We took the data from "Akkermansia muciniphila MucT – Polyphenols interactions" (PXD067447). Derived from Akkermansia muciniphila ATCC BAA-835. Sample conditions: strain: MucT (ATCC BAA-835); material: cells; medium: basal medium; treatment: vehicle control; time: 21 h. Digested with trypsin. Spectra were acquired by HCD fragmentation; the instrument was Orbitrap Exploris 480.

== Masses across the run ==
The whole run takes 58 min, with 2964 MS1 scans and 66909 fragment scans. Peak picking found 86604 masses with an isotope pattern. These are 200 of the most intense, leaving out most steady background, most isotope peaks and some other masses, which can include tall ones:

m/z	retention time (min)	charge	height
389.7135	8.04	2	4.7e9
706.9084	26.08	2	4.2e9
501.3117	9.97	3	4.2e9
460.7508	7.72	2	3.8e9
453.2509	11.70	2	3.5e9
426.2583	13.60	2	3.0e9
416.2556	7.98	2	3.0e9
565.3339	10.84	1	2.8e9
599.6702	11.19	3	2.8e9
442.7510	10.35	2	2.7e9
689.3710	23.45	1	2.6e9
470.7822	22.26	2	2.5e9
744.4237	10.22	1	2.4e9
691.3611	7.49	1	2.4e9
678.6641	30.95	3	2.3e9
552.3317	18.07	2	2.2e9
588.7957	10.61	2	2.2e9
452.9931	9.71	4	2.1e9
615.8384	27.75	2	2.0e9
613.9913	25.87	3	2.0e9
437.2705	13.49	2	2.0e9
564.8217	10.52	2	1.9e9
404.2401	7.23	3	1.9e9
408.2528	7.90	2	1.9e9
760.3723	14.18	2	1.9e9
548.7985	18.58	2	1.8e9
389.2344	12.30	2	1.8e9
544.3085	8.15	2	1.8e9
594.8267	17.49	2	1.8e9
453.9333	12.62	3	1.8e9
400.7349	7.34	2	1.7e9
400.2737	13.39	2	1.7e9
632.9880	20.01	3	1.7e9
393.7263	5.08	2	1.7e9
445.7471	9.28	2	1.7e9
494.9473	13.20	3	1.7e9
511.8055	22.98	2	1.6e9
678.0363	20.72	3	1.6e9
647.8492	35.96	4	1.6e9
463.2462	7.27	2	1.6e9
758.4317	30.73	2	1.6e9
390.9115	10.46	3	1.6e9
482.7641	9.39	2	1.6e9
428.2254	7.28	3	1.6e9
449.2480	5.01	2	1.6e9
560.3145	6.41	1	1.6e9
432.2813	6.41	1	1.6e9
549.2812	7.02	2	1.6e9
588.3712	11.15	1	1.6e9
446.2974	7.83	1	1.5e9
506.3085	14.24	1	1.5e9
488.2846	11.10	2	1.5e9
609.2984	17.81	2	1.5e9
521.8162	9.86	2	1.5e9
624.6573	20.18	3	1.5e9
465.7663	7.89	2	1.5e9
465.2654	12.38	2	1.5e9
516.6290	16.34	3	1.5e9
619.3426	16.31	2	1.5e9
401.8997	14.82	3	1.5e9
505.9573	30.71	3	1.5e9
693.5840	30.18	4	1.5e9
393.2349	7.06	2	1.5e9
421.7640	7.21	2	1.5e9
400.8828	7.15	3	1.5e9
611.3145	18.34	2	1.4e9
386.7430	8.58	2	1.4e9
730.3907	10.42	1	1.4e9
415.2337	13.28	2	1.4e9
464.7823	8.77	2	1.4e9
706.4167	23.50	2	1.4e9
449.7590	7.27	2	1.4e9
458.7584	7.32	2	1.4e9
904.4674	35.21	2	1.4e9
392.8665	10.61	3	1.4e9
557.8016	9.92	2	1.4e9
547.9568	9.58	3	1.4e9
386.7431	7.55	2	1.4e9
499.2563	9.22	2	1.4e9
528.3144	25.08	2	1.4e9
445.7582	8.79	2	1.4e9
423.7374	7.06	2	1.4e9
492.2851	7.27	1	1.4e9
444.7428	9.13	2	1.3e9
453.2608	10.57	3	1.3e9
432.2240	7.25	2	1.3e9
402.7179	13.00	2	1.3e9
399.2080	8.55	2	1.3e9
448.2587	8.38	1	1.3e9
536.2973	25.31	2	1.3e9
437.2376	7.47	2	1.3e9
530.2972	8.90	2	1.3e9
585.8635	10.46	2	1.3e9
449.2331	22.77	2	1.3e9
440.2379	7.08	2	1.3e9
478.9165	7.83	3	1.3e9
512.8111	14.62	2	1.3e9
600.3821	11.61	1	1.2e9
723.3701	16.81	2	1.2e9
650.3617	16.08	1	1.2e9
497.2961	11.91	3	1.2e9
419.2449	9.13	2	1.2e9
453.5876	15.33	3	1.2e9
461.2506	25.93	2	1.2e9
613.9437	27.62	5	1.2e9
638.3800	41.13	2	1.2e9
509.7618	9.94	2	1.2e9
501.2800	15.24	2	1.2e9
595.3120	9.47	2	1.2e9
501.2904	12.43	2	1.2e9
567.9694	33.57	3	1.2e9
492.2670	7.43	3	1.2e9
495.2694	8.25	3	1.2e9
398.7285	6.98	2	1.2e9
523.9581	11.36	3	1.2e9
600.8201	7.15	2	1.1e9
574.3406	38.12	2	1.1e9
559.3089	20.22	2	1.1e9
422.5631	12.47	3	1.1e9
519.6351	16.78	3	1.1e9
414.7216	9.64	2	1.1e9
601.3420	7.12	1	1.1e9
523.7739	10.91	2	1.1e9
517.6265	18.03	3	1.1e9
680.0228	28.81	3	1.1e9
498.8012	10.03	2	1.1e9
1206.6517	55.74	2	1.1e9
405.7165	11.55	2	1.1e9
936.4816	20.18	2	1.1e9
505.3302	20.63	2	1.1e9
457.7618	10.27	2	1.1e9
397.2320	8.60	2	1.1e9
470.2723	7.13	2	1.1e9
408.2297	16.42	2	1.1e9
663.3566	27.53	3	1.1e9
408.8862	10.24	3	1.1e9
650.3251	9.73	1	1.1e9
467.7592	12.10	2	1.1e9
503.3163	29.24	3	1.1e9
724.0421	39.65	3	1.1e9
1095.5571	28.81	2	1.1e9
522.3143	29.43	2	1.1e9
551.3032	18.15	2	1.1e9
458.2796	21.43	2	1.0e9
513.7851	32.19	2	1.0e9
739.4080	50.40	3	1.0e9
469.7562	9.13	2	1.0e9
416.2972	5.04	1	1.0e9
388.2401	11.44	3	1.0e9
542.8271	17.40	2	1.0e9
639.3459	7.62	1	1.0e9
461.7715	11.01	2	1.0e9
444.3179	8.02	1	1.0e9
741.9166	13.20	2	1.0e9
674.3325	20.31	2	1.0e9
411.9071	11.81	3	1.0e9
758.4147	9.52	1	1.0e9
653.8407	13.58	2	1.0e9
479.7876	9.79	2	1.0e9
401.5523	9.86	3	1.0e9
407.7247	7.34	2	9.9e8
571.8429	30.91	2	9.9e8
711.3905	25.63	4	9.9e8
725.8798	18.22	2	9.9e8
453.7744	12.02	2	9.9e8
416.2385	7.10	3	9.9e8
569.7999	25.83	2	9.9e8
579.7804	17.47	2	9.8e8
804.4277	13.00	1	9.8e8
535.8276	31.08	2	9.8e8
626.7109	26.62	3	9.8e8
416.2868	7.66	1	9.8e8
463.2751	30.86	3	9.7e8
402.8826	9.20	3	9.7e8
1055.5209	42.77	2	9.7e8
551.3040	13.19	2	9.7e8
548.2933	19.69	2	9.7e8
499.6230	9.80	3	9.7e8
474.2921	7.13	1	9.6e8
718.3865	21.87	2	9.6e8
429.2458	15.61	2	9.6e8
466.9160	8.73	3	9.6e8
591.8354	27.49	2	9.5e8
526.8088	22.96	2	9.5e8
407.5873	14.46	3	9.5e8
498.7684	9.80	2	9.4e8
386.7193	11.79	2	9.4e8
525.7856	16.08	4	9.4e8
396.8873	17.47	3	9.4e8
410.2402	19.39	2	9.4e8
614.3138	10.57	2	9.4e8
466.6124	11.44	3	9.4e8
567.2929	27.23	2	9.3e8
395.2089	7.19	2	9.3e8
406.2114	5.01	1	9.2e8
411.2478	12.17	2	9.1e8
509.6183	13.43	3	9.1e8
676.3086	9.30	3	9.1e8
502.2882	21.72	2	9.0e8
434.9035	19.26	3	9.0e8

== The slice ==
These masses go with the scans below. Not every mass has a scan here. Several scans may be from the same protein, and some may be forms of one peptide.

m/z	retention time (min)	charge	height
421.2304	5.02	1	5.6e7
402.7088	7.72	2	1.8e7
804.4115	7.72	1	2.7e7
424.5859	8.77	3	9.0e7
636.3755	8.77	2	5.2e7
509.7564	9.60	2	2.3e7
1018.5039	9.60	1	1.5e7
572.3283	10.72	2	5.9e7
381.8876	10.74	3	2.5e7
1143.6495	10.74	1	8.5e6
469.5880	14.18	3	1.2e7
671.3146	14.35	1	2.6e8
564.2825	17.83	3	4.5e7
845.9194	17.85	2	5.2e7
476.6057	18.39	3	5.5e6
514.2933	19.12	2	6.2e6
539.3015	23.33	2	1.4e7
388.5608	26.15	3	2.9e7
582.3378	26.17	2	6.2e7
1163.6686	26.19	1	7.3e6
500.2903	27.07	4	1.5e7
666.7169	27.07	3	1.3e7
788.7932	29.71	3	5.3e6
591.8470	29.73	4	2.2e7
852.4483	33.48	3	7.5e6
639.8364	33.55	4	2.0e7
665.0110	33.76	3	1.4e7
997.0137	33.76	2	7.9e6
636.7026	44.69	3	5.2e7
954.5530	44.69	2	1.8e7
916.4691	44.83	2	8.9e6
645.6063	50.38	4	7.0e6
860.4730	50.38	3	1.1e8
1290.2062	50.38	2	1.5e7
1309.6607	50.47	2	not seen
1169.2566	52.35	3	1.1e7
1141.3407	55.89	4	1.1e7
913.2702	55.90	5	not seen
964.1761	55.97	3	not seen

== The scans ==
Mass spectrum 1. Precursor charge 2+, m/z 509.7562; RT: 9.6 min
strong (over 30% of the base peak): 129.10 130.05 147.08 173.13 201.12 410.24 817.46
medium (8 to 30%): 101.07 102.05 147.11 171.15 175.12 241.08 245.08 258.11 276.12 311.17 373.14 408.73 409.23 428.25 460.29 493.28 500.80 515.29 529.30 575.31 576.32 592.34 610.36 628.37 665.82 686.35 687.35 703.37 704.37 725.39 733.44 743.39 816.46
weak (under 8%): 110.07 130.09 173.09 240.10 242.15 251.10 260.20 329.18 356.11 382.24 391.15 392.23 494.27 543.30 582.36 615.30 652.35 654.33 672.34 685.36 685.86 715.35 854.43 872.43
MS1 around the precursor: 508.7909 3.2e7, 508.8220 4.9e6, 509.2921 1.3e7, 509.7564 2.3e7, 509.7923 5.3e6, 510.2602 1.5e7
Fragment assignments: y1 +Q at 147.08 | y2 +E at 276.12 | y3 +D at 391.15 | b3 +EAK at 329.18 | b4 +V at 428.25 | b5 +T at 529.30 | b6 +V at 628.37 | b7 +D at 743.39 | b8 +E at 872.43 | y1-NH3 at 130.05 | y2-H2O at 258.11 | y3-H2O at 373.14 | b3-H2O at 311.17 | b4-H2O at 410.24 | b6-H2O at 610.36 | b7-H2O at 725.39 | b8-H2O at 854.43 | a1 at 102.05 | a2 at 173.09 | internal VT-CO at 173.13 | internal VT at 201.12 | internal DE at 245.08 | imm(Q) at 101.07
Plausible peptides: {"EAKVTVDEQ": "secure"}
From: Trigger factor (tig, B2UQZ3)

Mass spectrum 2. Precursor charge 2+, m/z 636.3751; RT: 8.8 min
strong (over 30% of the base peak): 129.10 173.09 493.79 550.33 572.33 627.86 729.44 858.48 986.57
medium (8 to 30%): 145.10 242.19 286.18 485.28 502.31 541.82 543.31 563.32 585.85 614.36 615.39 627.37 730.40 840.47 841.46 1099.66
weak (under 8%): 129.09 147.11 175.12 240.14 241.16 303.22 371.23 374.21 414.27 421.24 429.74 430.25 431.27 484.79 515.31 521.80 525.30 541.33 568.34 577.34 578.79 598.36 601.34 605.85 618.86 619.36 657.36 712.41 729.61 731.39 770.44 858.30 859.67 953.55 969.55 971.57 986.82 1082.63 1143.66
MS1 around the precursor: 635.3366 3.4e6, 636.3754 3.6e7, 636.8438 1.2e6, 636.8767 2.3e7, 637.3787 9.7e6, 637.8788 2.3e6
Fragment assignments: y1 +K at 147.11 | y2 +R at 303.22 | y3 +Q at 431.27 | y4 +A at 502.31 | y5 +L at 615.39 | y6 +N at 729.44 | y7 +E at 858.48 | y7^2 at 429.74 | y8 +K at 986.57 | y8^2 at 493.79 | y9 +L at 1099.66 | y9^2 at 550.33 | y10^2 +A at 585.85 | b2 +TA at 173.09 | b3 +L at 286.18 | b4 +K at 414.27 | b5 +E at 543.31 | b6 +N at 657.36 | b7 +L at 770.44 | b9^2 +AQ at 485.28 | b10^2 +R at 563.32 | y1-H2O at 129.10 | y6-NH3 at 712.41 | y7-H2O at 840.47 | y8-H2O^2 at 484.79 | y9-NH3 at 1082.63 | y9-H2O^2 at 541.33 | y9-NH3^2 at 541.82 | y10-NH3^2 at 577.34 | b5-H2O at 525.30 | a2 at 145.10 | parent-H2O^2 at 627.37 | parent-NH3^2 at 627.86 | internal LK at 242.19 | internal LKE at 371.23
Plausible peptides: {"TALKENLAQRK": "secure"}
From: Trigger factor (tig, B2UQZ3)

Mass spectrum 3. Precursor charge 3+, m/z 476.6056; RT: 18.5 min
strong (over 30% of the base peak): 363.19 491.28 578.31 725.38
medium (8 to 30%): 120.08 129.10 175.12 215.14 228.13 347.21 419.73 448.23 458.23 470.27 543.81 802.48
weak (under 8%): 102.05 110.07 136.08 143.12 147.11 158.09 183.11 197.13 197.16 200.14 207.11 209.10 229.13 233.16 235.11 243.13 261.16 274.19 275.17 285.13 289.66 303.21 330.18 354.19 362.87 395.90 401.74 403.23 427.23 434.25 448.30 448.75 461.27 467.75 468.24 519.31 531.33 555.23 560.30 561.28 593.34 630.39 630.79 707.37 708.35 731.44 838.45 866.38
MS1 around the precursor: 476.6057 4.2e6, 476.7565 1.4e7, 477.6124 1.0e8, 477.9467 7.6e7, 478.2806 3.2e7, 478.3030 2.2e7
Fragment assignments: y1 +R at 175.12 | y2 +V at 274.19 | y3 +E at 403.23 | y4 +K at 531.33 | y5 +V at 630.39 | y6 +T at 731.44 | y7 +A at 802.48 | y7^2 at 401.74 | y8^2 +H at 470.27 | y9^2 +F at 543.81 | y9^3 at 362.87 | y10^2 +V at 593.34 | y10^3 at 395.90 | b2 +EL at 243.13 | y1-NH3 at 158.09 | y8-H2O^2 at 461.27 | a1 at 102.05 | a2 at 215.14 | imm(H) at 110.07 | imm(F) at 120.08
Plausible peptides: {"ELVFHATVKEVR": "secure"}
From: Trigger factor (tig, B2UQZ3)

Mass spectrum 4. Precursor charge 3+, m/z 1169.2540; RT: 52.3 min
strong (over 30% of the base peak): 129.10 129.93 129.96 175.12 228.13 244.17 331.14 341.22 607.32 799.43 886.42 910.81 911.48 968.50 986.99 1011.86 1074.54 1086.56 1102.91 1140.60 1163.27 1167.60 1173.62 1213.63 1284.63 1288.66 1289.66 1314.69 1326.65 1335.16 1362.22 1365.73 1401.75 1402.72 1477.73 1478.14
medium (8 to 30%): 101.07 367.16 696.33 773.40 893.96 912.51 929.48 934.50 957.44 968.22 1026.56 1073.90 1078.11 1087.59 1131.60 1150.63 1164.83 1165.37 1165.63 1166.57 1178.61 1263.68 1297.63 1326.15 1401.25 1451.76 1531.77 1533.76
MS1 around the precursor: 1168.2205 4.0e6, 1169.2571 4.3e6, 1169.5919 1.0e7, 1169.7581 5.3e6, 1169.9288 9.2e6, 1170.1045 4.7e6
Fragment assignments: y1 +R at 175.12 | y7 at 799.43 | y8 +L at 912.51 | y9 +N at 1026.56 | y10 +F at 1173.62 | y11 +D at 1288.66 | y12 +L at 1401.75 | b3 +AMQ at 331.14 | b16^2 at 893.96 | b17^2 +A at 929.48 | b18^2 +D at 986.99 | b21^2 +MLD at 1166.57 | y19-H2O^2 at 1086.56 | b12-H2O at 1297.63 | imm(Q) at 101.07 | y11 M+1 at 1289.66
Plausible peptides: {"AMQIDEAKADQ(deam)ITEKLADMLDFNLPEAVVER selected as M+1": "uncertain", "AMQIDEAKADQITEKLADMLDFNLPEAVVER selected as M+2": "uncertain"}
From: Trigger factor (tig, B2UQZ3)

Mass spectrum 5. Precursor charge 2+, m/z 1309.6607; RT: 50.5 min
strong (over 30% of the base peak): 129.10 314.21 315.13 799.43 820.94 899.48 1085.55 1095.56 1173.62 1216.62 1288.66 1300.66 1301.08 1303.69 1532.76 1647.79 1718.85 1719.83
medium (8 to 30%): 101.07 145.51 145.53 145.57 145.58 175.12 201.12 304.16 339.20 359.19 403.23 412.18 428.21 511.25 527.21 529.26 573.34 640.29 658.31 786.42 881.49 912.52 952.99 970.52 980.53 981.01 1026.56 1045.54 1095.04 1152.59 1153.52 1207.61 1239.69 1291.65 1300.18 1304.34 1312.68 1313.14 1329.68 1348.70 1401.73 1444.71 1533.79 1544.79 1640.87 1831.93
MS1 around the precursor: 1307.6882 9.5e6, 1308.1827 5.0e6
Fragment assignments: y1 +R at 175.12 | y2 +E at 304.16 | y3 +V at 403.23 | y5 +AV at 573.34 | y7 +PE at 799.43 | y8 +L at 912.52 | y9 +N at 1026.56 | y10 +F at 1173.62 | y11 +D at 1288.66 | y12 +L at 1401.73 | y13 +M at 1532.76 | y14 +D at 1647.79 | y15 +A at 1718.85 | y16 +L at 1831.93 | y17^2 +K at 980.53 | y19^2 +TE at 1095.56 | b3 +ADQ at 315.13 | b4 +I at 428.21 | b5 +T at 529.26 | b6 +E at 658.31 | b8 +KL at 899.48 | b9 +A at 970.52 | b10 +D at 1085.55 | b12 +ML at 1329.68 | b13 +D at 1444.71 | y21-NH3^2 at 1207.61 | b5-H2O at 511.25 | b6-H2O at 640.29 | b8-H2O at 881.49 | parent-NH3^2 at 1300.66 | internal TEK at 359.19 | imm(Q) at 101.07
Plausible peptides: {"ADQITEKLADMLDFNLPEAVVER selected as M+1": "secure"}
From: Trigger factor (tig, B2UQZ3)

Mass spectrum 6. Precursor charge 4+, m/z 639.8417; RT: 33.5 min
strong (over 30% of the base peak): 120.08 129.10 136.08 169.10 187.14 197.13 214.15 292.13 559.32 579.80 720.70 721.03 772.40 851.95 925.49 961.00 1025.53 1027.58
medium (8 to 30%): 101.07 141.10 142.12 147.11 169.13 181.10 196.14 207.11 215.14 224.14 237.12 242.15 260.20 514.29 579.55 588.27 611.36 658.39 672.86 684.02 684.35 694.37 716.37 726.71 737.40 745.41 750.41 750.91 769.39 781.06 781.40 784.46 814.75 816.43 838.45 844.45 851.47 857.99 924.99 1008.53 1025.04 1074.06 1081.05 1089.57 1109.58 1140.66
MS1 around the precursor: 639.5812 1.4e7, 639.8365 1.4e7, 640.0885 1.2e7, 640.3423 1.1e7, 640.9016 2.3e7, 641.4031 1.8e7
Fragment assignments: y1 +K at 147.11 | y2 +L at 260.20 | y6 at 745.41 | y9 +PGK at 1027.58 | y9^2 at 514.29 | y10 +L at 1140.66 | y14^2 at 784.46 | y15^2 +F at 857.99 | y18^2 +DDA at 1008.53 | y19^2 +M at 1074.06 | y19^3 at 716.37 | y20^2 +A at 1109.58 | y21^3 +P at 772.40 | y21^4 at 579.55 | b2 +QL at 242.15 | y1-H2O at 129.10 | y11-H2O^2 at 611.36 | b2-H2O at 224.14 | a1 at 101.07 | a2 at 214.15 | imm(F) at 120.08 | y21^4 M+1 at 579.80
Plausible peptides: {"QLPAMDDAFAEKVLPGKNLEELK": "secure"}
From: Trigger factor (tig, B2UQZ3)

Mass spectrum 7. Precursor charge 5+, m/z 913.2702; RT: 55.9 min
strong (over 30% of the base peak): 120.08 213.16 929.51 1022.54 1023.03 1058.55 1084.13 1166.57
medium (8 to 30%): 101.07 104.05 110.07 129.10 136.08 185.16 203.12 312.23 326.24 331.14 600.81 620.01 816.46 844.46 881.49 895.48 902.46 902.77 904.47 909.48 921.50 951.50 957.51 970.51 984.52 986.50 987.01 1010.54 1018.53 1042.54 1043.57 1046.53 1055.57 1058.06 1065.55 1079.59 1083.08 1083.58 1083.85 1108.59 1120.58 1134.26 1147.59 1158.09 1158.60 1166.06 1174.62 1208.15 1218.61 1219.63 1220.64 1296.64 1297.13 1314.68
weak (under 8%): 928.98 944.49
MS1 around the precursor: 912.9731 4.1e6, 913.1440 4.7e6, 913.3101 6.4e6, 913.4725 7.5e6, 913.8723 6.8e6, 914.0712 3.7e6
Fragment assignments: y14^2 at 816.46 | y16^2 +PE at 929.51 | y16^3 at 620.01 | y28^3 at 1083.58 | b3 +AMQ at 331.14 | b17^2 at 928.98 | b18^2 +D at 986.50 | b21^2 +MLD at 1166.06 | b23^2 +FN at 1296.64 | b24^3 +L at 902.46 | y1-H2O at 129.10 | imm(Q) at 101.07 | imm(M) at 104.05 | imm(F) at 120.08 | imm(Y) at 136.08 | b18^2 M+1 at 987.01 | b21^2 M+1 at 1166.57
Plausible peptides: {"AMQIDEAKADQITEKLADMLDFNLPEAVVEREVYGILQQK": "uncertain"}
From: Trigger factor (tig, B2UQZ3), if the peptide is right

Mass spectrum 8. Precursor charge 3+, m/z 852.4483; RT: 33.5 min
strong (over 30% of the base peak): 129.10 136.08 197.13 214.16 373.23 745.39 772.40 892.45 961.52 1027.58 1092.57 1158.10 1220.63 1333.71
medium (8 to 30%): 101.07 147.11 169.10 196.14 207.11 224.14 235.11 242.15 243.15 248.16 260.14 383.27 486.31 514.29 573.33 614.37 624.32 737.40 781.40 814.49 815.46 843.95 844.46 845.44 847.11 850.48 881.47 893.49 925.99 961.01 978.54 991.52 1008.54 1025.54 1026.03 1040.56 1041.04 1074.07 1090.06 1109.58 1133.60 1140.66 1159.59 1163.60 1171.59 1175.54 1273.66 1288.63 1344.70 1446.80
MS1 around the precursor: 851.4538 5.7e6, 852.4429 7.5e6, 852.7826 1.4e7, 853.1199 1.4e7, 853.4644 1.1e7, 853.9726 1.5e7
Relative to scan 6, the neutral mass is about 1.01 Da lighter. The peaks in common include that scan's y1, y9, y9^2, y10 and y18^2.
Fragment assignments: y1 +K at 147.11 | y9 at 1027.58 | y9^2 at 514.29 | y10 +L at 1140.66 | y18^2 at 1008.54 | y20^3 +AM(ox) at 745.39 | y1-H2O at 129.10 | b2-H2O at 207.11 | a2 at 197.13 | imm(Q) at 101.07
Plausible peptides: {"(pyro)-QLPAM(ox)DDAFAEKVLPGKNLEELK": "uncertain"}
From: Trigger factor (tig, B2UQZ3), if the peptide is right

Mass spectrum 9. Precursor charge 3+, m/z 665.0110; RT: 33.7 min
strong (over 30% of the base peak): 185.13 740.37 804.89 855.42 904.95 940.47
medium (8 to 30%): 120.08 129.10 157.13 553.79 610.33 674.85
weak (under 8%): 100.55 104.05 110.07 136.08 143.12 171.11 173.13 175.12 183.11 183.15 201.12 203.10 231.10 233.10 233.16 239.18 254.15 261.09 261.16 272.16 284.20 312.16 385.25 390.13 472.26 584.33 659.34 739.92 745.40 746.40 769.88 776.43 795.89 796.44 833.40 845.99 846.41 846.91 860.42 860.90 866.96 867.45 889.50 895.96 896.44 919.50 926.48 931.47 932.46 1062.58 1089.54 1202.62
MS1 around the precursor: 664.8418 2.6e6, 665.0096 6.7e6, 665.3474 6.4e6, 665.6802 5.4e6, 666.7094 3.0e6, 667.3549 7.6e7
Fragment assignments: y1 +R at 175.12 | y8^2 at 472.26 | y9^2 +Y at 553.79 | y10^2 +L at 610.33 | y11^2 +E at 674.85 | y12^2 +M at 740.37 | y13^2 +E at 804.89 | y14^2 +T at 855.42 | y15^2 +V at 904.95 | y16^2 +A at 940.47 | b2 +IA at 185.13 | b3 +V at 284.20 | b4 +T at 385.25 | y5-NH3 at 584.33 | y8-NH3 at 926.48 | y9-NH3 at 1089.54 | y10-NH3 at 1202.62 | y13-H2O^2 at 795.89 | y14-H2O^2 at 846.41 | y15-NH3^2 at 896.44 | y16-H2O^2 at 931.47 | a2 at 157.13 | parent-NH3^3 at 659.34 | internal AV-CO at 143.12 | internal AV at 171.11 | internal VT-CO at 173.13 | internal VT-H2O at 183.11 | internal VT at 201.12 | internal TE-CO at 203.10 | internal TE at 231.10 | internal EM-CO at 233.10 | internal AVT-H2O at 254.15 | internal EM at 261.09 | internal AVT at 272.16 | internal EME at 390.13 | imm(M) at 104.05 | imm(Y) at 136.08 | y14-H2O^2 M+1 at 846.91
Plausible peptides: {"IAVTEMELYNEVARQAR": "secure"}
From: Trigger factor (tig, B2UQZ3)

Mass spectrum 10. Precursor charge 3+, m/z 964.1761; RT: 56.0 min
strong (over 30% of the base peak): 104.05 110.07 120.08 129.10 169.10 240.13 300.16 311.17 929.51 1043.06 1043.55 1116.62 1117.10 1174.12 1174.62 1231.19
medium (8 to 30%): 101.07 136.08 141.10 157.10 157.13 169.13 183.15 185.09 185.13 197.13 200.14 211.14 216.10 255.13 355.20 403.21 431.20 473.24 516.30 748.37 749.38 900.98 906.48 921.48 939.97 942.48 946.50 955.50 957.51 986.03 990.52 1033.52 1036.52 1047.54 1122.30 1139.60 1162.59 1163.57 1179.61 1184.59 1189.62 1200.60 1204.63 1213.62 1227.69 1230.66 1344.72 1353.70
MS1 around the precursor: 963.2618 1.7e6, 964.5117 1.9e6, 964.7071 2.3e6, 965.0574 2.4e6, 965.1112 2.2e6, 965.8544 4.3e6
Fragment assignments: y4 at 516.30 | y16^2 at 929.51 | y17^2 +L at 986.03 | y18^2 +N at 1043.06 | y19^2 +F at 1116.62 | y20^2 +D at 1174.12 | y21^2 +L at 1230.66 | y23^2 +DM at 1353.70 | b2 +LA at 185.13 | b3 +D at 300.16 | b4 +M at 431.20 | b9 at 1033.52 | y1-H2O at 129.10 | y11-H2O at 1344.72 | a2 at 157.13 | imm(Q) at 101.07 | imm(M) at 104.05 | imm(F) at 120.08 | imm(Y) at 136.08 | y20^2 M+1 at 1174.62
Plausible peptides: {"LADMLDFNLPEAVVEREVYGILQQK": "probable"}
From: Trigger factor (tig, B2UQZ3)

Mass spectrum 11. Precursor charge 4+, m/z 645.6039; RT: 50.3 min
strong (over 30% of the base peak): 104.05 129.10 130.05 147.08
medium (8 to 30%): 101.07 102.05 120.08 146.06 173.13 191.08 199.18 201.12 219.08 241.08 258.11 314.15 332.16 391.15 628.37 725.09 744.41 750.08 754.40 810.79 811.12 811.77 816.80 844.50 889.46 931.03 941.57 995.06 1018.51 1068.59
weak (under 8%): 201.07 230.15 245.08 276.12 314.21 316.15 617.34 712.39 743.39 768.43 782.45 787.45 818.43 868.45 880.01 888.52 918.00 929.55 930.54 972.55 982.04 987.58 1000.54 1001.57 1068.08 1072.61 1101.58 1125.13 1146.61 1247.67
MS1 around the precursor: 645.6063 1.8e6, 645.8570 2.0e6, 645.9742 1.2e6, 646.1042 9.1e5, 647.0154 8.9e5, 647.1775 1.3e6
Against scan 1, this peptide measures about 1560.89 Da heavier. Shared peaks include that scan's y1, y2 and y3.
Fragment assignments: y1 +Q at 147.08 | y2 +E at 276.12 | y3 +D at 391.15 | y7 at 818.43 | y8 +A at 889.46 | y9 +E at 1018.51 | y10 +K at 1146.61 | y11 +T at 1247.67 | y13^2 +FL at 754.40 | y15^2 +LD at 868.45 | y16^2 +V at 918.00 | y17^2 +K at 982.04 | y19^2 +TA at 1068.08 | y19^3 at 712.39 | y20^3 +L at 750.08 | y22^3 +SL at 816.80 | b2 +MS at 219.08 | b3 +L at 332.16 | b6 +LTA at 617.34 | b8 +KV at 844.50 | b10 +LD at 1072.61 | b18^2 at 995.06 | b22^3 at 811.77 | y1-NH3 at 130.05 | y2-H2O at 258.11 | b2-H2O at 201.07 | b3-H2O at 314.15 | a2 at 191.08 | internal SL-CO at 173.13 | internal SL at 201.12 | internal TK at 230.15 | internal DE at 245.08 | internal SLL at 314.21 | internal TVD at 316.15 | imm(Q) at 101.07 | imm(E) at 102.05 | imm(M) at 104.05 | imm(F) at 120.08 | y19^2 M+1 at 1068.59
Plausible peptides: {"MSLLTAKVLDFLTKEAKVTVDEQ": "secure"}
From: Trigger factor (tig, B2UQZ3)

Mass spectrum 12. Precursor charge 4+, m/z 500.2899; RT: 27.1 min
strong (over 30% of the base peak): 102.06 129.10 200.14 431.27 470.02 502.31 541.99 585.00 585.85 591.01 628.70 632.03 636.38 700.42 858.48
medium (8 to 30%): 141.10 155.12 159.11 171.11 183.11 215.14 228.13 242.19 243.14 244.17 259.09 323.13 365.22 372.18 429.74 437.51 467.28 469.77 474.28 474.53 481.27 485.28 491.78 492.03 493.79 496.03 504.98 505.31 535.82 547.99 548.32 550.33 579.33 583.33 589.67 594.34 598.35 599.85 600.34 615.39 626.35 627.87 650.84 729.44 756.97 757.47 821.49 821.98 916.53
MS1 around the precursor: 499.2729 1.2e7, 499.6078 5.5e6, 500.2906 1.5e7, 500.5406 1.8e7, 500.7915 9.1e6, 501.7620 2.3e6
Against scan 2, this peptide measures about 726.39 Da heavier. The peaks in common include that scan's y4, y5, y6, y7, y7^2, y8^2, y9^2 and y10^2.
Fragment assignments: y3 +QRK at 431.27 | y4 +A at 502.31 | y5 +L at 615.39 | y6 +N at 729.44 | y6^2 at 365.22 | y7 +E at 858.48 | y7^2 at 429.74 | y8^2 +K at 493.79 | y9^2 +L at 550.33 | y10^2 +A at 585.85 | y11^2 +T at 636.38 | y12^2 +K at 700.42 | y12^3 at 467.28 | y13^2 +L at 756.97 | y13^3 at 504.98 | y14^2 +E at 821.49 | y14^3 at 547.99 | y15^3 +E at 591.01 | y16^3 +L at 628.70 | b2 +NL at 228.13 | y1-H2O at 129.10 | y4-NH3 at 485.28 | y11-NH3^2 at 627.87 | b11-H2O^2 at 626.35 | a2 at 200.14 | parent-NH3^4 at 496.03 | internal LE-CO at 215.14 | internal LK at 242.19 | internal LE at 243.14 | internal EE at 259.09 | internal LEE at 372.18 | imm(E) at 102.06 | y14^3 M+1 at 548.32 | y13^2 M+1 at 757.47
Plausible peptides: {"NLEELKTALKENLAQRK": "secure"}
From: Trigger factor (tig, B2UQZ3)

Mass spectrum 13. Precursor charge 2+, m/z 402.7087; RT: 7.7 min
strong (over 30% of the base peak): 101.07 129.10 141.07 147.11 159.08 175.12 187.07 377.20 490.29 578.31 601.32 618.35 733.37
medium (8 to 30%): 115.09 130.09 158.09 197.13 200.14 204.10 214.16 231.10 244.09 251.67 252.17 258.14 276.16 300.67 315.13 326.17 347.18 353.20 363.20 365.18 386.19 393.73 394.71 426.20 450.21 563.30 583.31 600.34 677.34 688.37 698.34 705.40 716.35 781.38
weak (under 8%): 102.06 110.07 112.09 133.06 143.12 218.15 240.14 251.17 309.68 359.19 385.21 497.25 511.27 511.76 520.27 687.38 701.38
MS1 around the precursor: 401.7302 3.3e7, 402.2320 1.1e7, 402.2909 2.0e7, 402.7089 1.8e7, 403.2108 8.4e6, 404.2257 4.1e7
Fragment assignments: y1 +K at 147.11 | y2 +E at 276.16 | y3 +T at 377.20 | y4 +I at 490.29 | y5 +Q at 618.35 | y6 +D at 733.37 | b2 +AD at 187.07 | b3 +Q at 315.13 | y1-H2O at 129.10 | y1-NH3 at 130.09 | y2-H2O at 258.14 | y3-H2O at 359.19 | y5-H2O at 600.34 | y5-NH3 at 601.32 | y5-H2O^2 at 300.67 | y6-NH3 at 716.35 | a2 at 159.08 | internal TE at 231.10 | internal DQ at 244.09 | imm(Q) at 101.07 | imm(E) at 102.06
Plausible peptides: {"ADQITEK": "secure"}
From: Trigger factor (tig, B2UQZ3)

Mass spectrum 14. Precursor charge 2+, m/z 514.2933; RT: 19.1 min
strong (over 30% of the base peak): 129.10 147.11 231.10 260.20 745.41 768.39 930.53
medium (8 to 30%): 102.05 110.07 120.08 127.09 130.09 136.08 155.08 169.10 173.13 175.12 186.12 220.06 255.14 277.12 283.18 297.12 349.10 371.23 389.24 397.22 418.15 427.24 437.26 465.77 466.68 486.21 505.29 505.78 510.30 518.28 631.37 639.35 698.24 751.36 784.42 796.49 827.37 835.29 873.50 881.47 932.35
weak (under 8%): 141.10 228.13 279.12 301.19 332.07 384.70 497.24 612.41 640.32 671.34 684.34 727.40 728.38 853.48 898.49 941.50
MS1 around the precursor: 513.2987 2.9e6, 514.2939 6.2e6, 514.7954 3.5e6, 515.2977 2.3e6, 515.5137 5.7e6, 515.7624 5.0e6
Against scan 6, this peptide measures about 1528.77 Da lighter. Shared peaks include that scan's y1, y2 and y6.
Fragment assignments: y1 +K at 147.11 | y2 +L at 260.20 | y3 +E at 389.24 | y4 +E at 518.28 | y5 +L at 631.37 | y6 +N at 745.41 | y7 +K at 873.50 | y7^2 at 437.26 | y8 +G at 930.53 | y8^2 at 465.77 | b2 +PG at 155.08 | b3 +K at 283.18 | b4 +N at 397.22 | b5 +L at 510.30 | b6 +E at 639.35 | b7 +E at 768.39 | b7^2 at 384.70 | b8 +L at 881.47 | y1-H2O at 129.10 | y1-NH3 at 130.09 | y3-H2O at 371.23 | y6-H2O at 727.40 | y6-NH3 at 728.38 | b7-NH3 at 751.36 | a2 at 127.09 | a8 at 853.48 | parent-H2O^2 at 505.29 | parent-NH3^2 at 505.78 | internal GK at 186.12 | internal NL at 228.13 | imm(E) at 102.05
Plausible peptides: {"PGKNLEELK": "secure"}
From: Trigger factor (tig, B2UQZ3)

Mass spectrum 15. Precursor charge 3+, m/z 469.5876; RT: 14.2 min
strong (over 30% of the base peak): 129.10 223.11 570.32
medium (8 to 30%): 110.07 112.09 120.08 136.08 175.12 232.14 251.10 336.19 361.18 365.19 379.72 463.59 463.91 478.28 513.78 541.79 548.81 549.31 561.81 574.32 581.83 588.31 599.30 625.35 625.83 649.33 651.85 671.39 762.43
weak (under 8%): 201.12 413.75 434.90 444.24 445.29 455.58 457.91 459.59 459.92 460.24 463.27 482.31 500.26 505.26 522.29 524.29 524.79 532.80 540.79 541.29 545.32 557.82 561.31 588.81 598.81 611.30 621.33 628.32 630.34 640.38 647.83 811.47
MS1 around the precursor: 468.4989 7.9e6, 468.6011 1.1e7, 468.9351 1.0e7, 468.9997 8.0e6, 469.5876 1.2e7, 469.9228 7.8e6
Fragment assignments: y1 +R at 175.12 | y2 +G at 232.14 | y3 +E at 361.18 | y6^2 +LQR at 379.72 | y7^2 +E at 444.24 | y8^2 +R at 522.29 | b2 +SY at 251.10 | b5 +IRE at 649.33 | b9^2 at 588.31 | y4-NH3 at 500.26 | y5-NH3 at 628.32 | y8-NH3^2 at 513.78 | y9-NH3^2 at 570.32 | y10-NH3^2 at 651.85 | a2 at 223.11 | a3 at 336.19 | a5 at 621.33 | parent-H2O^3 at 463.59 | parent-NH3^3 at 463.91 | imm(R-NH3) at 112.09 | imm(Y) at 136.08
Plausible peptides: {"SYIRELQREGR": "secure"}
From: Trigger factor (tig, B2UQZ3)

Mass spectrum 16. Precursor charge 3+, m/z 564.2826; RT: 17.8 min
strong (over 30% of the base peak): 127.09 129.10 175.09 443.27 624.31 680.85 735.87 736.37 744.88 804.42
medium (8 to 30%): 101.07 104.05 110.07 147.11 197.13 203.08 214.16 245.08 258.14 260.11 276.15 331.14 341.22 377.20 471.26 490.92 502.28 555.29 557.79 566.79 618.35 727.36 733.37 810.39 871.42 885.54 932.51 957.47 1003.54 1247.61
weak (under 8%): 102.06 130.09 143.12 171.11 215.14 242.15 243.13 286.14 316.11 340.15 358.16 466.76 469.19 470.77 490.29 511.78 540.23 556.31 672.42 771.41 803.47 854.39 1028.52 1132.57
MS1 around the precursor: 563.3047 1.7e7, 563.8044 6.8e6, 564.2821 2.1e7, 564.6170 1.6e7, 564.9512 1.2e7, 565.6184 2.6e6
Compared with scan 13, the neutral mass is about 886.42 Da heavier. The peaks in common include scan 13's y1, y2, y3, y4, y5 and y6.
Fragment assignments: y1 +K at 147.11 | y2 +E at 276.15 | y3 +T at 377.20 | y4 +I at 490.29 | y5 +Q at 618.35 | y6 +D at 733.37 | y7 +A at 804.42 | y8 +K at 932.51 | y8^2 at 466.76 | y9 +A at 1003.54 | y9^2 at 502.28 | y10 +E at 1132.57 | y10^2 at 566.79 | y11 +D at 1247.61 | y11^2 at 624.31 | y12^2 +I at 680.85 | y13^2 +Q at 744.88 | y14^2 +M at 810.39 | b2 +AM at 203.08 | b3 +Q at 331.14 | y1-H2O at 129.10 | y1-NH3 at 130.09 | y2-H2O at 258.14 | y10-H2O^2 at 557.79 | y13-H2O^2 at 735.87 | y13-NH3^2 at 736.37 | a2 at 175.09 | internal IT-H2O at 197.13 | internal QI-CO at 214.16 | internal IT at 215.14 | internal QI at 242.15 | internal DE at 245.08 | internal MQ at 260.11 | internal DEA at 316.11 | internal IDE-H2O at 340.15 | internal IDE at 358.16 | imm(Q) at 101.07 | imm(E) at 102.06 | imm(M) at 104.05
Plausible peptides: {"AMQIDEAKADQITEK": "secure"}
From: Trigger factor (tig, B2UQZ3)

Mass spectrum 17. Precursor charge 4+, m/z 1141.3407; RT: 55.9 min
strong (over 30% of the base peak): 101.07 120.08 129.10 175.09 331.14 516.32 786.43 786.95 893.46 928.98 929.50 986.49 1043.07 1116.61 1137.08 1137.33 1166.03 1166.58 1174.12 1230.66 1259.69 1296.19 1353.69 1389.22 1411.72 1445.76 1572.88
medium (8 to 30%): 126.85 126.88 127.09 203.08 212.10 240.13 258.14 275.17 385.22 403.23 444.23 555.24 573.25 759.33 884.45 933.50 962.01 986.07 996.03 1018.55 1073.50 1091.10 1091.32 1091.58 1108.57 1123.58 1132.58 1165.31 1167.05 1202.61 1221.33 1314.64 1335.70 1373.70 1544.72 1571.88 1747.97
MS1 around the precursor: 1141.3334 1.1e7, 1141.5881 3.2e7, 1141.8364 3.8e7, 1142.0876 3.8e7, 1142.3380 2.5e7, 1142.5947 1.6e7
Compared with scan 10, the neutral mass is about 1671.83 Da heavier. Shared peaks include that scan's y4, y16^2, y18^2, y19^2, y20^2, y21^2 and y23^2.
Fragment assignments: y2 +QK at 275.17 | y3 +Q at 403.23 | y4 +L at 516.32 | y16^2 at 929.50 | y17^2 +L at 986.07 | y18^2 +N at 1043.07 | y19^2 +F at 1116.61 | y20^2 +D at 1174.12 | y21^2 +L at 1230.66 | y22^2 +M at 1296.19 | y23^2 +D at 1353.69 | y24^2 +A at 1389.22 | y25^2 +L at 1445.76 | y36^3 at 1373.70 | y39^4 +MQI at 1123.58 | b2 +AM at 203.08 | b3 +Q at 331.14 | b4 +I at 444.23 | b7 +DEA at 759.33 | b10 +KAD at 1073.50 | b12 +QI at 1314.64 | b14 +TE at 1544.72 | b16^2 +KL at 893.46 | b17^2 +A at 928.98 | b18^2 +D at 986.49 | b20^2 +ML at 1108.57 | y1-H2O at 129.10 | y2-NH3 at 258.14 | y3-H2O at 385.22 | b16-H2O^2 at 884.45 | a2 at 175.09 | parent-NH3^4 at 1137.08 | imm(Q) at 101.07 | imm(F) at 120.08 | parent-NH3^4 M+1 at 1137.33
Plausible peptides: {"AMQIDEAKADQITEKLADMLDFNLPEAVVEREVYGILQQK": "secure"}
From: Trigger factor (tig, B2UQZ3)

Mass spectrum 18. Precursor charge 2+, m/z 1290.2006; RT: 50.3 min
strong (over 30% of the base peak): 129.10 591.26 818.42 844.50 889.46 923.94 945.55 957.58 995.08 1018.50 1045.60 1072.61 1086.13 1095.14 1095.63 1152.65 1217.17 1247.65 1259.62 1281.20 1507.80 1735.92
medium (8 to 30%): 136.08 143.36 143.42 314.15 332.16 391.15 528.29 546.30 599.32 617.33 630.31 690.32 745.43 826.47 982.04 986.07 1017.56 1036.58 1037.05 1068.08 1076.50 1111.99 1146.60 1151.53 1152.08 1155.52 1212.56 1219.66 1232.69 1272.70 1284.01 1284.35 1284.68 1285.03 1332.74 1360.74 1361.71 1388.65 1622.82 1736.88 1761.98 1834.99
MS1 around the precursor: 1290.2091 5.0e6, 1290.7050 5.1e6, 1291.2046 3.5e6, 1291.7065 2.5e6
Same neutral mass as scan 11, in a different charge state and at about the same time. Shared peaks include scan 11's y3, y7, y8, y9, y10, y11, y17^2 and y19^2.
Fragment assignments: y3 +DEQ at 391.15 | y5 +TV at 591.26 | y6 +V at 690.32 | y7 +K at 818.42 | y8 +A at 889.46 | y9 +E at 1018.50 | y10 +K at 1146.60 | y11 +T at 1247.65 | y12 +L at 1360.74 | y13 +F at 1507.80 | y14 +D at 1622.82 | y15 +L at 1735.92 | y16 +V at 1834.99 | y17^2 +K at 982.04 | y18^2 +A at 1017.56 | y19^2 +T at 1068.08 | b3 +MSL at 332.16 | b5 +LT at 546.30 | b6 +A at 617.33 | b7 +K at 745.43 | b8 +V at 844.50 | b9 +L at 957.58 | b10 +D at 1072.61 | b11 +F at 1219.66 | b12 +L at 1332.74 | b16 at 1761.98 | b17^2 +K at 945.55 | b18^2 +V at 995.08 | b19^2 +T at 1045.60 | b20^2 +V at 1095.14 | b21^2 +D at 1152.65 | b22^2 +E at 1217.17 | b3-H2O at 314.15 | b5-H2O at 528.29 | b6-H2O at 599.32 | b18-H2O^2 at 986.07 | b19-H2O^2 at 1036.58 | b20-H2O^2 at 1086.13 | parent-H2O^2 at 1281.20
Plausible peptides: {"MSLLTAKVLDFLTKEAKVTVDEQ": "secure"}
From: Trigger factor (tig, B2UQZ3)

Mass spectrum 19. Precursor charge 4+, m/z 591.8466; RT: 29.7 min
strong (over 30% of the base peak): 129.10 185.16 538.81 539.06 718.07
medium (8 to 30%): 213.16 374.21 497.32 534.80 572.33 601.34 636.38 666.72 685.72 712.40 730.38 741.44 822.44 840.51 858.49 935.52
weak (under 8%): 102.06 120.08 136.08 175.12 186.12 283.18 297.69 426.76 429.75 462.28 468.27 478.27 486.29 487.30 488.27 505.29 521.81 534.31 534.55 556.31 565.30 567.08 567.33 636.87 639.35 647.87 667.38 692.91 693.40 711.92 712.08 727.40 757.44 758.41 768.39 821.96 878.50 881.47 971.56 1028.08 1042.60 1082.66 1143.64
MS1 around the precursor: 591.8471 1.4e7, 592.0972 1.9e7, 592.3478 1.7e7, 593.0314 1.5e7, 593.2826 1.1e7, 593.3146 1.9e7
Fragment assignments: y1 +R at 175.12 | y3 +AQ at 374.21 | y4 +L at 487.30 | y5 +N at 601.34 | y6 +E at 730.38 | y7 +K at 858.49 | y7^2 at 429.75 | y8 +L at 971.56 | y8^2 at 486.29 | y9 +A at 1042.60 | y9^2 at 521.81 | y10 +T at 1143.64 | y10^2 at 572.33 | y11^2 +K at 636.38 | y12^2 +L at 692.91 | y12^3 at 462.28 | y13^2 +E at 757.44 | y13^3 at 505.29 | y14^2 +E at 821.96 | y15^2 +L at 878.50 | y16^2 +N at 935.52 | y17^3 +K at 666.72 | y18^2 +G at 1028.08 | y18^3 at 685.72 | y19^3 +P at 718.07 | y20^4 +L at 567.08 | b2 +VL at 213.16 | b10-NH3^2 at 538.81 | a2 at 185.16 | internal GK at 186.12 | internal PGK at 283.18 | internal PGKNLE at 639.35 | imm(E) at 102.06 | y20^4 M+1 at 567.33
Plausible peptides: {"VLPGKNLEELKTALKENLAQR": "secure"}
From: Trigger factor (tig, B2UQZ3)

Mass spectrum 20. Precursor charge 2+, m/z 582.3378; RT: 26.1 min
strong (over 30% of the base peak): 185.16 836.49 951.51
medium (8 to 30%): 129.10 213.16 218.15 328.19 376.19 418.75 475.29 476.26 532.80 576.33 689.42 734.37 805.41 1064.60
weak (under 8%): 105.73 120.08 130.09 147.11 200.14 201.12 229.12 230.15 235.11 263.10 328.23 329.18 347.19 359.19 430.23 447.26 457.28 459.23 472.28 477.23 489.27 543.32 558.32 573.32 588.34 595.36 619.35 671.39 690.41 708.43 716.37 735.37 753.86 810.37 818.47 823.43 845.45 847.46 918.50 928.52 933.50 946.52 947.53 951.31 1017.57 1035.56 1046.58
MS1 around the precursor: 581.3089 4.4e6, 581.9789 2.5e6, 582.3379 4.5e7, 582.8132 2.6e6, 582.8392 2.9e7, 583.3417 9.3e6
Fragment assignments: y1 +K at 147.11 | y2 +A at 218.15 | y3 +E at 347.19 | y4 +K at 475.29 | y5 +T at 576.33 | y6 +L at 689.42 | y7 +F at 836.49 | y7^2 at 418.75 | y8 +D at 951.51 | y8^2 at 476.26 | y9 +L at 1064.60 | y9^2 at 532.80 | b2 +VL at 213.16 | b3 +D at 328.19 | b5 +FL at 588.34 | b8 +TKE at 946.52 | b9 +A at 1017.57 | y1-H2O at 129.10 | y1-NH3 at 130.09 | y2-H2O at 200.14 | y2-NH3 at 201.12 | y3-H2O at 329.18 | y4-H2O at 457.28 | y7-H2O at 818.47 | y8-H2O at 933.50 | b8-H2O at 928.52 | a2 at 185.16 | internal LD at 229.12 | internal TK at 230.15 | internal DF-CO at 235.11 | internal DF at 263.10 | internal TKE at 359.19 | internal LDF at 376.19 | internal TKEA at 430.23 | internal LTKE at 472.28 | internal DFLT at 477.23 | internal LDFL at 489.27 | imm(F) at 120.08
Plausible peptides: {"VLDFLTKEAK": "secure"}
From: Trigger factor (tig, B2UQZ3)

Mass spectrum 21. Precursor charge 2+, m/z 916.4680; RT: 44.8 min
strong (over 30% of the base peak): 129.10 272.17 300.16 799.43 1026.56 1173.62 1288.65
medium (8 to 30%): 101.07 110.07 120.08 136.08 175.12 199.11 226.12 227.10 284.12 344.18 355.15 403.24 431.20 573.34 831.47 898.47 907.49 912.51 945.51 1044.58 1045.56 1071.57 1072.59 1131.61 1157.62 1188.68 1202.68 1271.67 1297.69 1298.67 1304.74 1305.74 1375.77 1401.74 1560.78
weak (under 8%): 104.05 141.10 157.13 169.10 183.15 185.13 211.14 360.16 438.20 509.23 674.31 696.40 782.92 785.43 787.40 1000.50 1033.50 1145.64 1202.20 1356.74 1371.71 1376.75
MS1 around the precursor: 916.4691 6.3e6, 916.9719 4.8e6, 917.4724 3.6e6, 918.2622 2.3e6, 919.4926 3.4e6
Against scan 10, this peptide measures about 1058.59 Da lighter. The peaks in common include that scan's b2, b3, b4 and b9.
Fragment assignments: y1 +R at 175.12 | y5 at 573.34 | y7 +PE at 799.43 | y8 +L at 912.51 | y9 +N at 1026.56 | y10 +F at 1173.62 | y11 +D at 1288.65 | y12 +L at 1401.74 | b2 +LA at 185.13 | b3 +D at 300.16 | b4 +M at 431.20 | b9 at 1033.50 | a2 at 157.13 | internal DML at 360.16 | imm(M) at 104.05 | imm(F) at 120.08
Plausible peptides: {"LADMLDFNLPEAVVER": "secure"}
From: Trigger factor (tig, B2UQZ3)

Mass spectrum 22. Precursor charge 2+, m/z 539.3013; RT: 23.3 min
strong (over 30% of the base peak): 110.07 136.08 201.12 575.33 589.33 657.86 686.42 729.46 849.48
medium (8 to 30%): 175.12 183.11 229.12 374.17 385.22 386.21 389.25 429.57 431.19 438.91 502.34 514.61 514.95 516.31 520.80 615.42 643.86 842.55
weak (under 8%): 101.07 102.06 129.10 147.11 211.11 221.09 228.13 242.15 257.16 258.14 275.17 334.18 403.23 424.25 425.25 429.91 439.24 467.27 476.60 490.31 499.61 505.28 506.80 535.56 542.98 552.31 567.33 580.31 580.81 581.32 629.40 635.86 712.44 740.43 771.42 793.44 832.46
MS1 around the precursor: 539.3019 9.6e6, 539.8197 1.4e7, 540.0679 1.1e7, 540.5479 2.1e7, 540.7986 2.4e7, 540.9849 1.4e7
Relative to scan 17, this peptide measures about 3484.75 Da lighter. Recurring here: that scan's y2, y3 and y4.
Fragment assignments: y1 +K at 147.11 | y2 +Q at 275.17 | y3 +Q at 403.23 | y4 +L at 516.31 | y5 +I at 629.40 | y6 +G at 686.42 | y7 +Y at 849.48 | y7^2 at 425.25 | b2 +EV at 229.12 | y1-H2O at 129.10 | y2-H2O at 257.16 | y2-NH3 at 258.14 | y3-NH3 at 386.21 | y7-NH3 at 832.46 | b2-H2O at 211.11 | b3-H2O at 374.17 | b4-H2O at 431.19 | a1 at 102.06 | a2 at 201.12 | internal YGI at 334.18 | imm(Q) at 101.07 | imm(Y) at 136.08
Plausible peptides: {"EVYGILQQK": "secure"}
From: Trigger factor (tig, B2UQZ3)
Likely also present: LRDVGLRTEHHLNLLTIR, 4+, precursor 539.82. Ions: y1 at 175.12 | b3 at 385.22 | y3 at 389.25 | y4 at 502.34 | y5 at 615.42 | y6 at 729.46 | y7 at 842.55

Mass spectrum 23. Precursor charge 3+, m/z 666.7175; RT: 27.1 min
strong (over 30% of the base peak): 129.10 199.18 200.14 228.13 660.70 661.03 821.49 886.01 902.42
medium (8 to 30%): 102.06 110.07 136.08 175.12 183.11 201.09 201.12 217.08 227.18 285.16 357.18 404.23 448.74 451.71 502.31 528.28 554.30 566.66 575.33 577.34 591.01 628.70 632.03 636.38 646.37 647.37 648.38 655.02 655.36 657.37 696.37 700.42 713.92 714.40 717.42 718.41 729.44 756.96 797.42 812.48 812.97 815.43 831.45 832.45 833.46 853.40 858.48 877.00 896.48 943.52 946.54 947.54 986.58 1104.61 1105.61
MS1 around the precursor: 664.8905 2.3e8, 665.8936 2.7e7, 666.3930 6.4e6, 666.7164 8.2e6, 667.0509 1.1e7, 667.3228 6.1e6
The same neutral mass as scan 12, in a different charge state and at about the same time. Recurring here: scan 12's y6, y7, y11^2, y12^2, y13^2, y14^2, y15^3 and y16^3.
Fragment assignments: y4 at 502.31 | y6 +NL at 729.44 | y7 +E at 858.48 | y8 +K at 986.58 | y11^2 +TAL at 636.38 | y12^2 +K at 700.42 | y13^2 +L at 756.96 | y14^2 +E at 821.49 | y15^2 +E at 886.01 | y15^3 at 591.01 | y16^3 +L at 628.70 | b2 +NL at 228.13 | b3 +E at 357.18 | y1-H2O at 129.10 | y10-NH3^2 at 577.34 | y14-H2O^2 at 812.48 | y14-NH3^2 at 812.97 | y15-H2O^2 at 877.00 | a2 at 200.14 | imm(E) at 102.06
Plausible peptides: {"NLEELKTALKENLAQRK": "secure"}
From: Trigger factor (tig, B2UQZ3)

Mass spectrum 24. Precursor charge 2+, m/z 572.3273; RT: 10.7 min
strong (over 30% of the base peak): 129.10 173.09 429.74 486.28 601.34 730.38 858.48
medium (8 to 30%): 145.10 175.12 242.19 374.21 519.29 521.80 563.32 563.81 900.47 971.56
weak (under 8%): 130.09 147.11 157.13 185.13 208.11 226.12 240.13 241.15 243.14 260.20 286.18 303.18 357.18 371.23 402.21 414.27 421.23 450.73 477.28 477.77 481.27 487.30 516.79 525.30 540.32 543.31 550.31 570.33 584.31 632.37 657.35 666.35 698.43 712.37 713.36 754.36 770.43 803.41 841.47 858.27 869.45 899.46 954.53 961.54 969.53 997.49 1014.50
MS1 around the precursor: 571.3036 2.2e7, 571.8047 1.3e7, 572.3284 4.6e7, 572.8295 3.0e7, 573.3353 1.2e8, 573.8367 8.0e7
Compared with scan 2, the neutral mass is about 128.10 Da lighter. The peaks in common include that scan's b2, b3, b4, b5, b6 and b7. Moved by the same mass: scan 2's y2 to 175.12 (y1 here), y3 to 303.18 (y2 here), y4 to 374.21 (y3 here), y5 to 487.30 (y4 here), y6 to 601.34 (y5 here).
Fragment assignments: y1 +R at 175.12 | y2 +Q at 303.18 | y3 +A at 374.21 | y4 +L at 487.30 | y5 +N at 601.34 | y6 +E at 730.38 | y7 +K at 858.48 | y7^2 at 429.74 | y8 +L at 971.56 | y8^2 at 486.28 | y9^2 +A at 521.80 | b2 +TA at 173.09 | b3 +L at 286.18 | b4 +K at 414.27 | b5 +E at 543.31 | b6 +N at 657.35 | b7 +L at 770.43 | b9 +AQ at 969.53 | y5-NH3 at 584.31 | y6-H2O at 712.37 | y6-NH3 at 713.36 | y7-NH3^2 at 421.23 | y8-NH3 at 954.53 | y8-H2O^2 at 477.28 | y8-NH3^2 at 477.77 | b5-H2O at 525.30 | a2 at 145.10 | parent-H2O^2 at 563.32 | parent-NH3^2 at 563.81 | internal AL-CO at 157.13 | internal AL at 185.13 | internal LK at 242.19 | internal LKE at 371.23
Plausible peptides: {"TALKENLAQR": "secure"}
From: Trigger factor (tig, B2UQZ3)

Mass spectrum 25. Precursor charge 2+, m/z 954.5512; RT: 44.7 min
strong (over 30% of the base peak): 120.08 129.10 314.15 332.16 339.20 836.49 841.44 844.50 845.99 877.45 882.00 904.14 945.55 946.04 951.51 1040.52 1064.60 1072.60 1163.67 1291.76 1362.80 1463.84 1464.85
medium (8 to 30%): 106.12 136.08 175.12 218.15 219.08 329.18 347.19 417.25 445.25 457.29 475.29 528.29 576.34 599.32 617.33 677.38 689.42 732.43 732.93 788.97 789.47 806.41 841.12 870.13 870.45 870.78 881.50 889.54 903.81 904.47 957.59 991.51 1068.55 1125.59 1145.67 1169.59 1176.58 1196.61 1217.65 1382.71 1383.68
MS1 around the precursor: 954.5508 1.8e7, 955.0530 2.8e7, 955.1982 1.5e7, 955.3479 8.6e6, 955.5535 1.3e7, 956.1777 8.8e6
Compared with scan 11, the neutral mass is about 671.30 Da lighter. Shared peaks include scan 11's b2, b3, b6, b8 and b10. Moved by the same mass, divided by the ion's charge: that scan's y19^2 to 732.43 (y13^2 here).
Fragment assignments: y2 +AK at 218.15 | y3 +E at 347.19 | y4 +K at 475.29 | y5 +T at 576.34 | y6 +L at 689.42 | y7 +F at 836.49 | y8 +D at 951.51 | y9 +L at 1064.60 | y10 +V at 1163.67 | y11 +K at 1291.76 | y12 +A at 1362.80 | y13 +T at 1463.84 | y13^2 at 732.43 | y14^2 +L at 788.97 | b2 +MS at 219.08 | b3 +L at 332.16 | b4 +L at 445.25 | b6 +TA at 617.33 | b8 +KV at 844.50 | b9 +L at 957.59 | b10 +D at 1072.60 | b15^2 at 845.99 | b16^2 +A at 881.50 | y1-H2O at 129.10 | y3-H2O at 329.18 | y10-H2O at 1145.67 | b3-H2O at 314.15 | b5-H2O at 528.29 | b6-H2O at 599.32 | a4 at 417.25 | parent-H2O^2 at 945.55 | parent-NH3^2 at 946.04 | imm(F) at 120.08 | y13^2 M+1 at 732.93 | y14^2 M+1 at 789.47 | b16^2 M+1 at 882.00 | y13 M+1 at 1464.85
Plausible peptides: {"MSLLTAKVLDFLTKEAK": "secure"}
From: Trigger factor (tig, B2UQZ3)

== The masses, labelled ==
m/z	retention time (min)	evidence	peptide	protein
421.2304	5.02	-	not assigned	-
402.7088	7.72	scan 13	ADQITEK	tig
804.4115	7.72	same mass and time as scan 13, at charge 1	ADQITEK	tig
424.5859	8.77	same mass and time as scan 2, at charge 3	TALKENLAQRK	tig
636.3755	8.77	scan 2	TALKENLAQRK	tig
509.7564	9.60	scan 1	EAKVTVDEQ	tig
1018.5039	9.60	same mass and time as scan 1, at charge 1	EAKVTVDEQ	tig
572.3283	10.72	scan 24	TALKENLAQR	tig
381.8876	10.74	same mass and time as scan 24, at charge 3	TALKENLAQR	tig
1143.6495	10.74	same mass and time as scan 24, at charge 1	TALKENLAQR	tig
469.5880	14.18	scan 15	SYIRELQREGR	tig
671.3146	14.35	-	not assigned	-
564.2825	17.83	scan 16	AMQIDEAKADQITEK	tig
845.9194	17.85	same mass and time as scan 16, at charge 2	AMQIDEAKADQITEK	tig
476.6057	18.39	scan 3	ELVFHATVKEVR	tig
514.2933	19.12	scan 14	PGKNLEELK	tig
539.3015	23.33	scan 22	EVYGILQQK	tig
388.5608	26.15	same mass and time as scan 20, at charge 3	VLDFLTKEAK	tig
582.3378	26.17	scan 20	VLDFLTKEAK	tig
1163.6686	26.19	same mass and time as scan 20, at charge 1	VLDFLTKEAK	tig
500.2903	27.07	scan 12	NLEELKTALKENLAQRK	tig
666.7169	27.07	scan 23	NLEELKTALKENLAQRK	tig
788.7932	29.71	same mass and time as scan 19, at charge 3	VLPGKNLEELKTALKENLAQR	tig
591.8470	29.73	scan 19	VLPGKNLEELKTALKENLAQR	tig
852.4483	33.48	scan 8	(pyro)-QLPAM(ox)DDAFAEKVLPGKNLEELK (uncertain)	tig, if the peptide is right
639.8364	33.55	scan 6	QLPAMDDAFAEKVLPGKNLEELK	tig
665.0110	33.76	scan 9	IAVTEMELYNEVARQAR	tig
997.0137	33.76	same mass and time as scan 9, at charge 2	IAVTEMELYNEVARQAR	tig
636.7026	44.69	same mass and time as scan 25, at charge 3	MSLLTAKVLDFLTKEAK	tig
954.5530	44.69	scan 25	MSLLTAKVLDFLTKEAK	tig
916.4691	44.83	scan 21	LADMLDFNLPEAVVER	tig
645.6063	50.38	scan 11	MSLLTAKVLDFLTKEAKVTVDEQ	tig
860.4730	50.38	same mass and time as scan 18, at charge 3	MSLLTAKVLDFLTKEAKVTVDEQ	tig
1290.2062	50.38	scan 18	MSLLTAKVLDFLTKEAKVTVDEQ	tig
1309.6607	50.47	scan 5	ADQITEKLADMLDFNLPEAVVER selected as M+1	tig
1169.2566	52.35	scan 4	AMQIDEAKADQ(deam)ITEKLADMLDFNLPEAVVER selected as M+1 (uncertain)	tig
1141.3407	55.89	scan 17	AMQIDEAKADQITEKLADMLDFNLPEAVVEREVYGILQQK	tig
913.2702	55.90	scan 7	AMQIDEAKADQITEKLADMLDFNLPEAVVEREVYGILQQK (uncertain)	tig, if the peptide is right
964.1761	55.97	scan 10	LADMLDFNLPEAVVEREVYGILQQK	tig

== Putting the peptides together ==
- Scans 1, 2, 3, 4, 5, 6, 9, 10, 11, 12, 13, 14, 15, 16, 17, 18, 19, 20, 21, 22, 23, 24 and 25: 21 peptides of Trigger factor (tig, B2UQZ3). These scans cover residues 239-250, 253-326, 374-390, 398-408 and 414-436 of its 436 residues. Scans 7 and 8 may belong here too.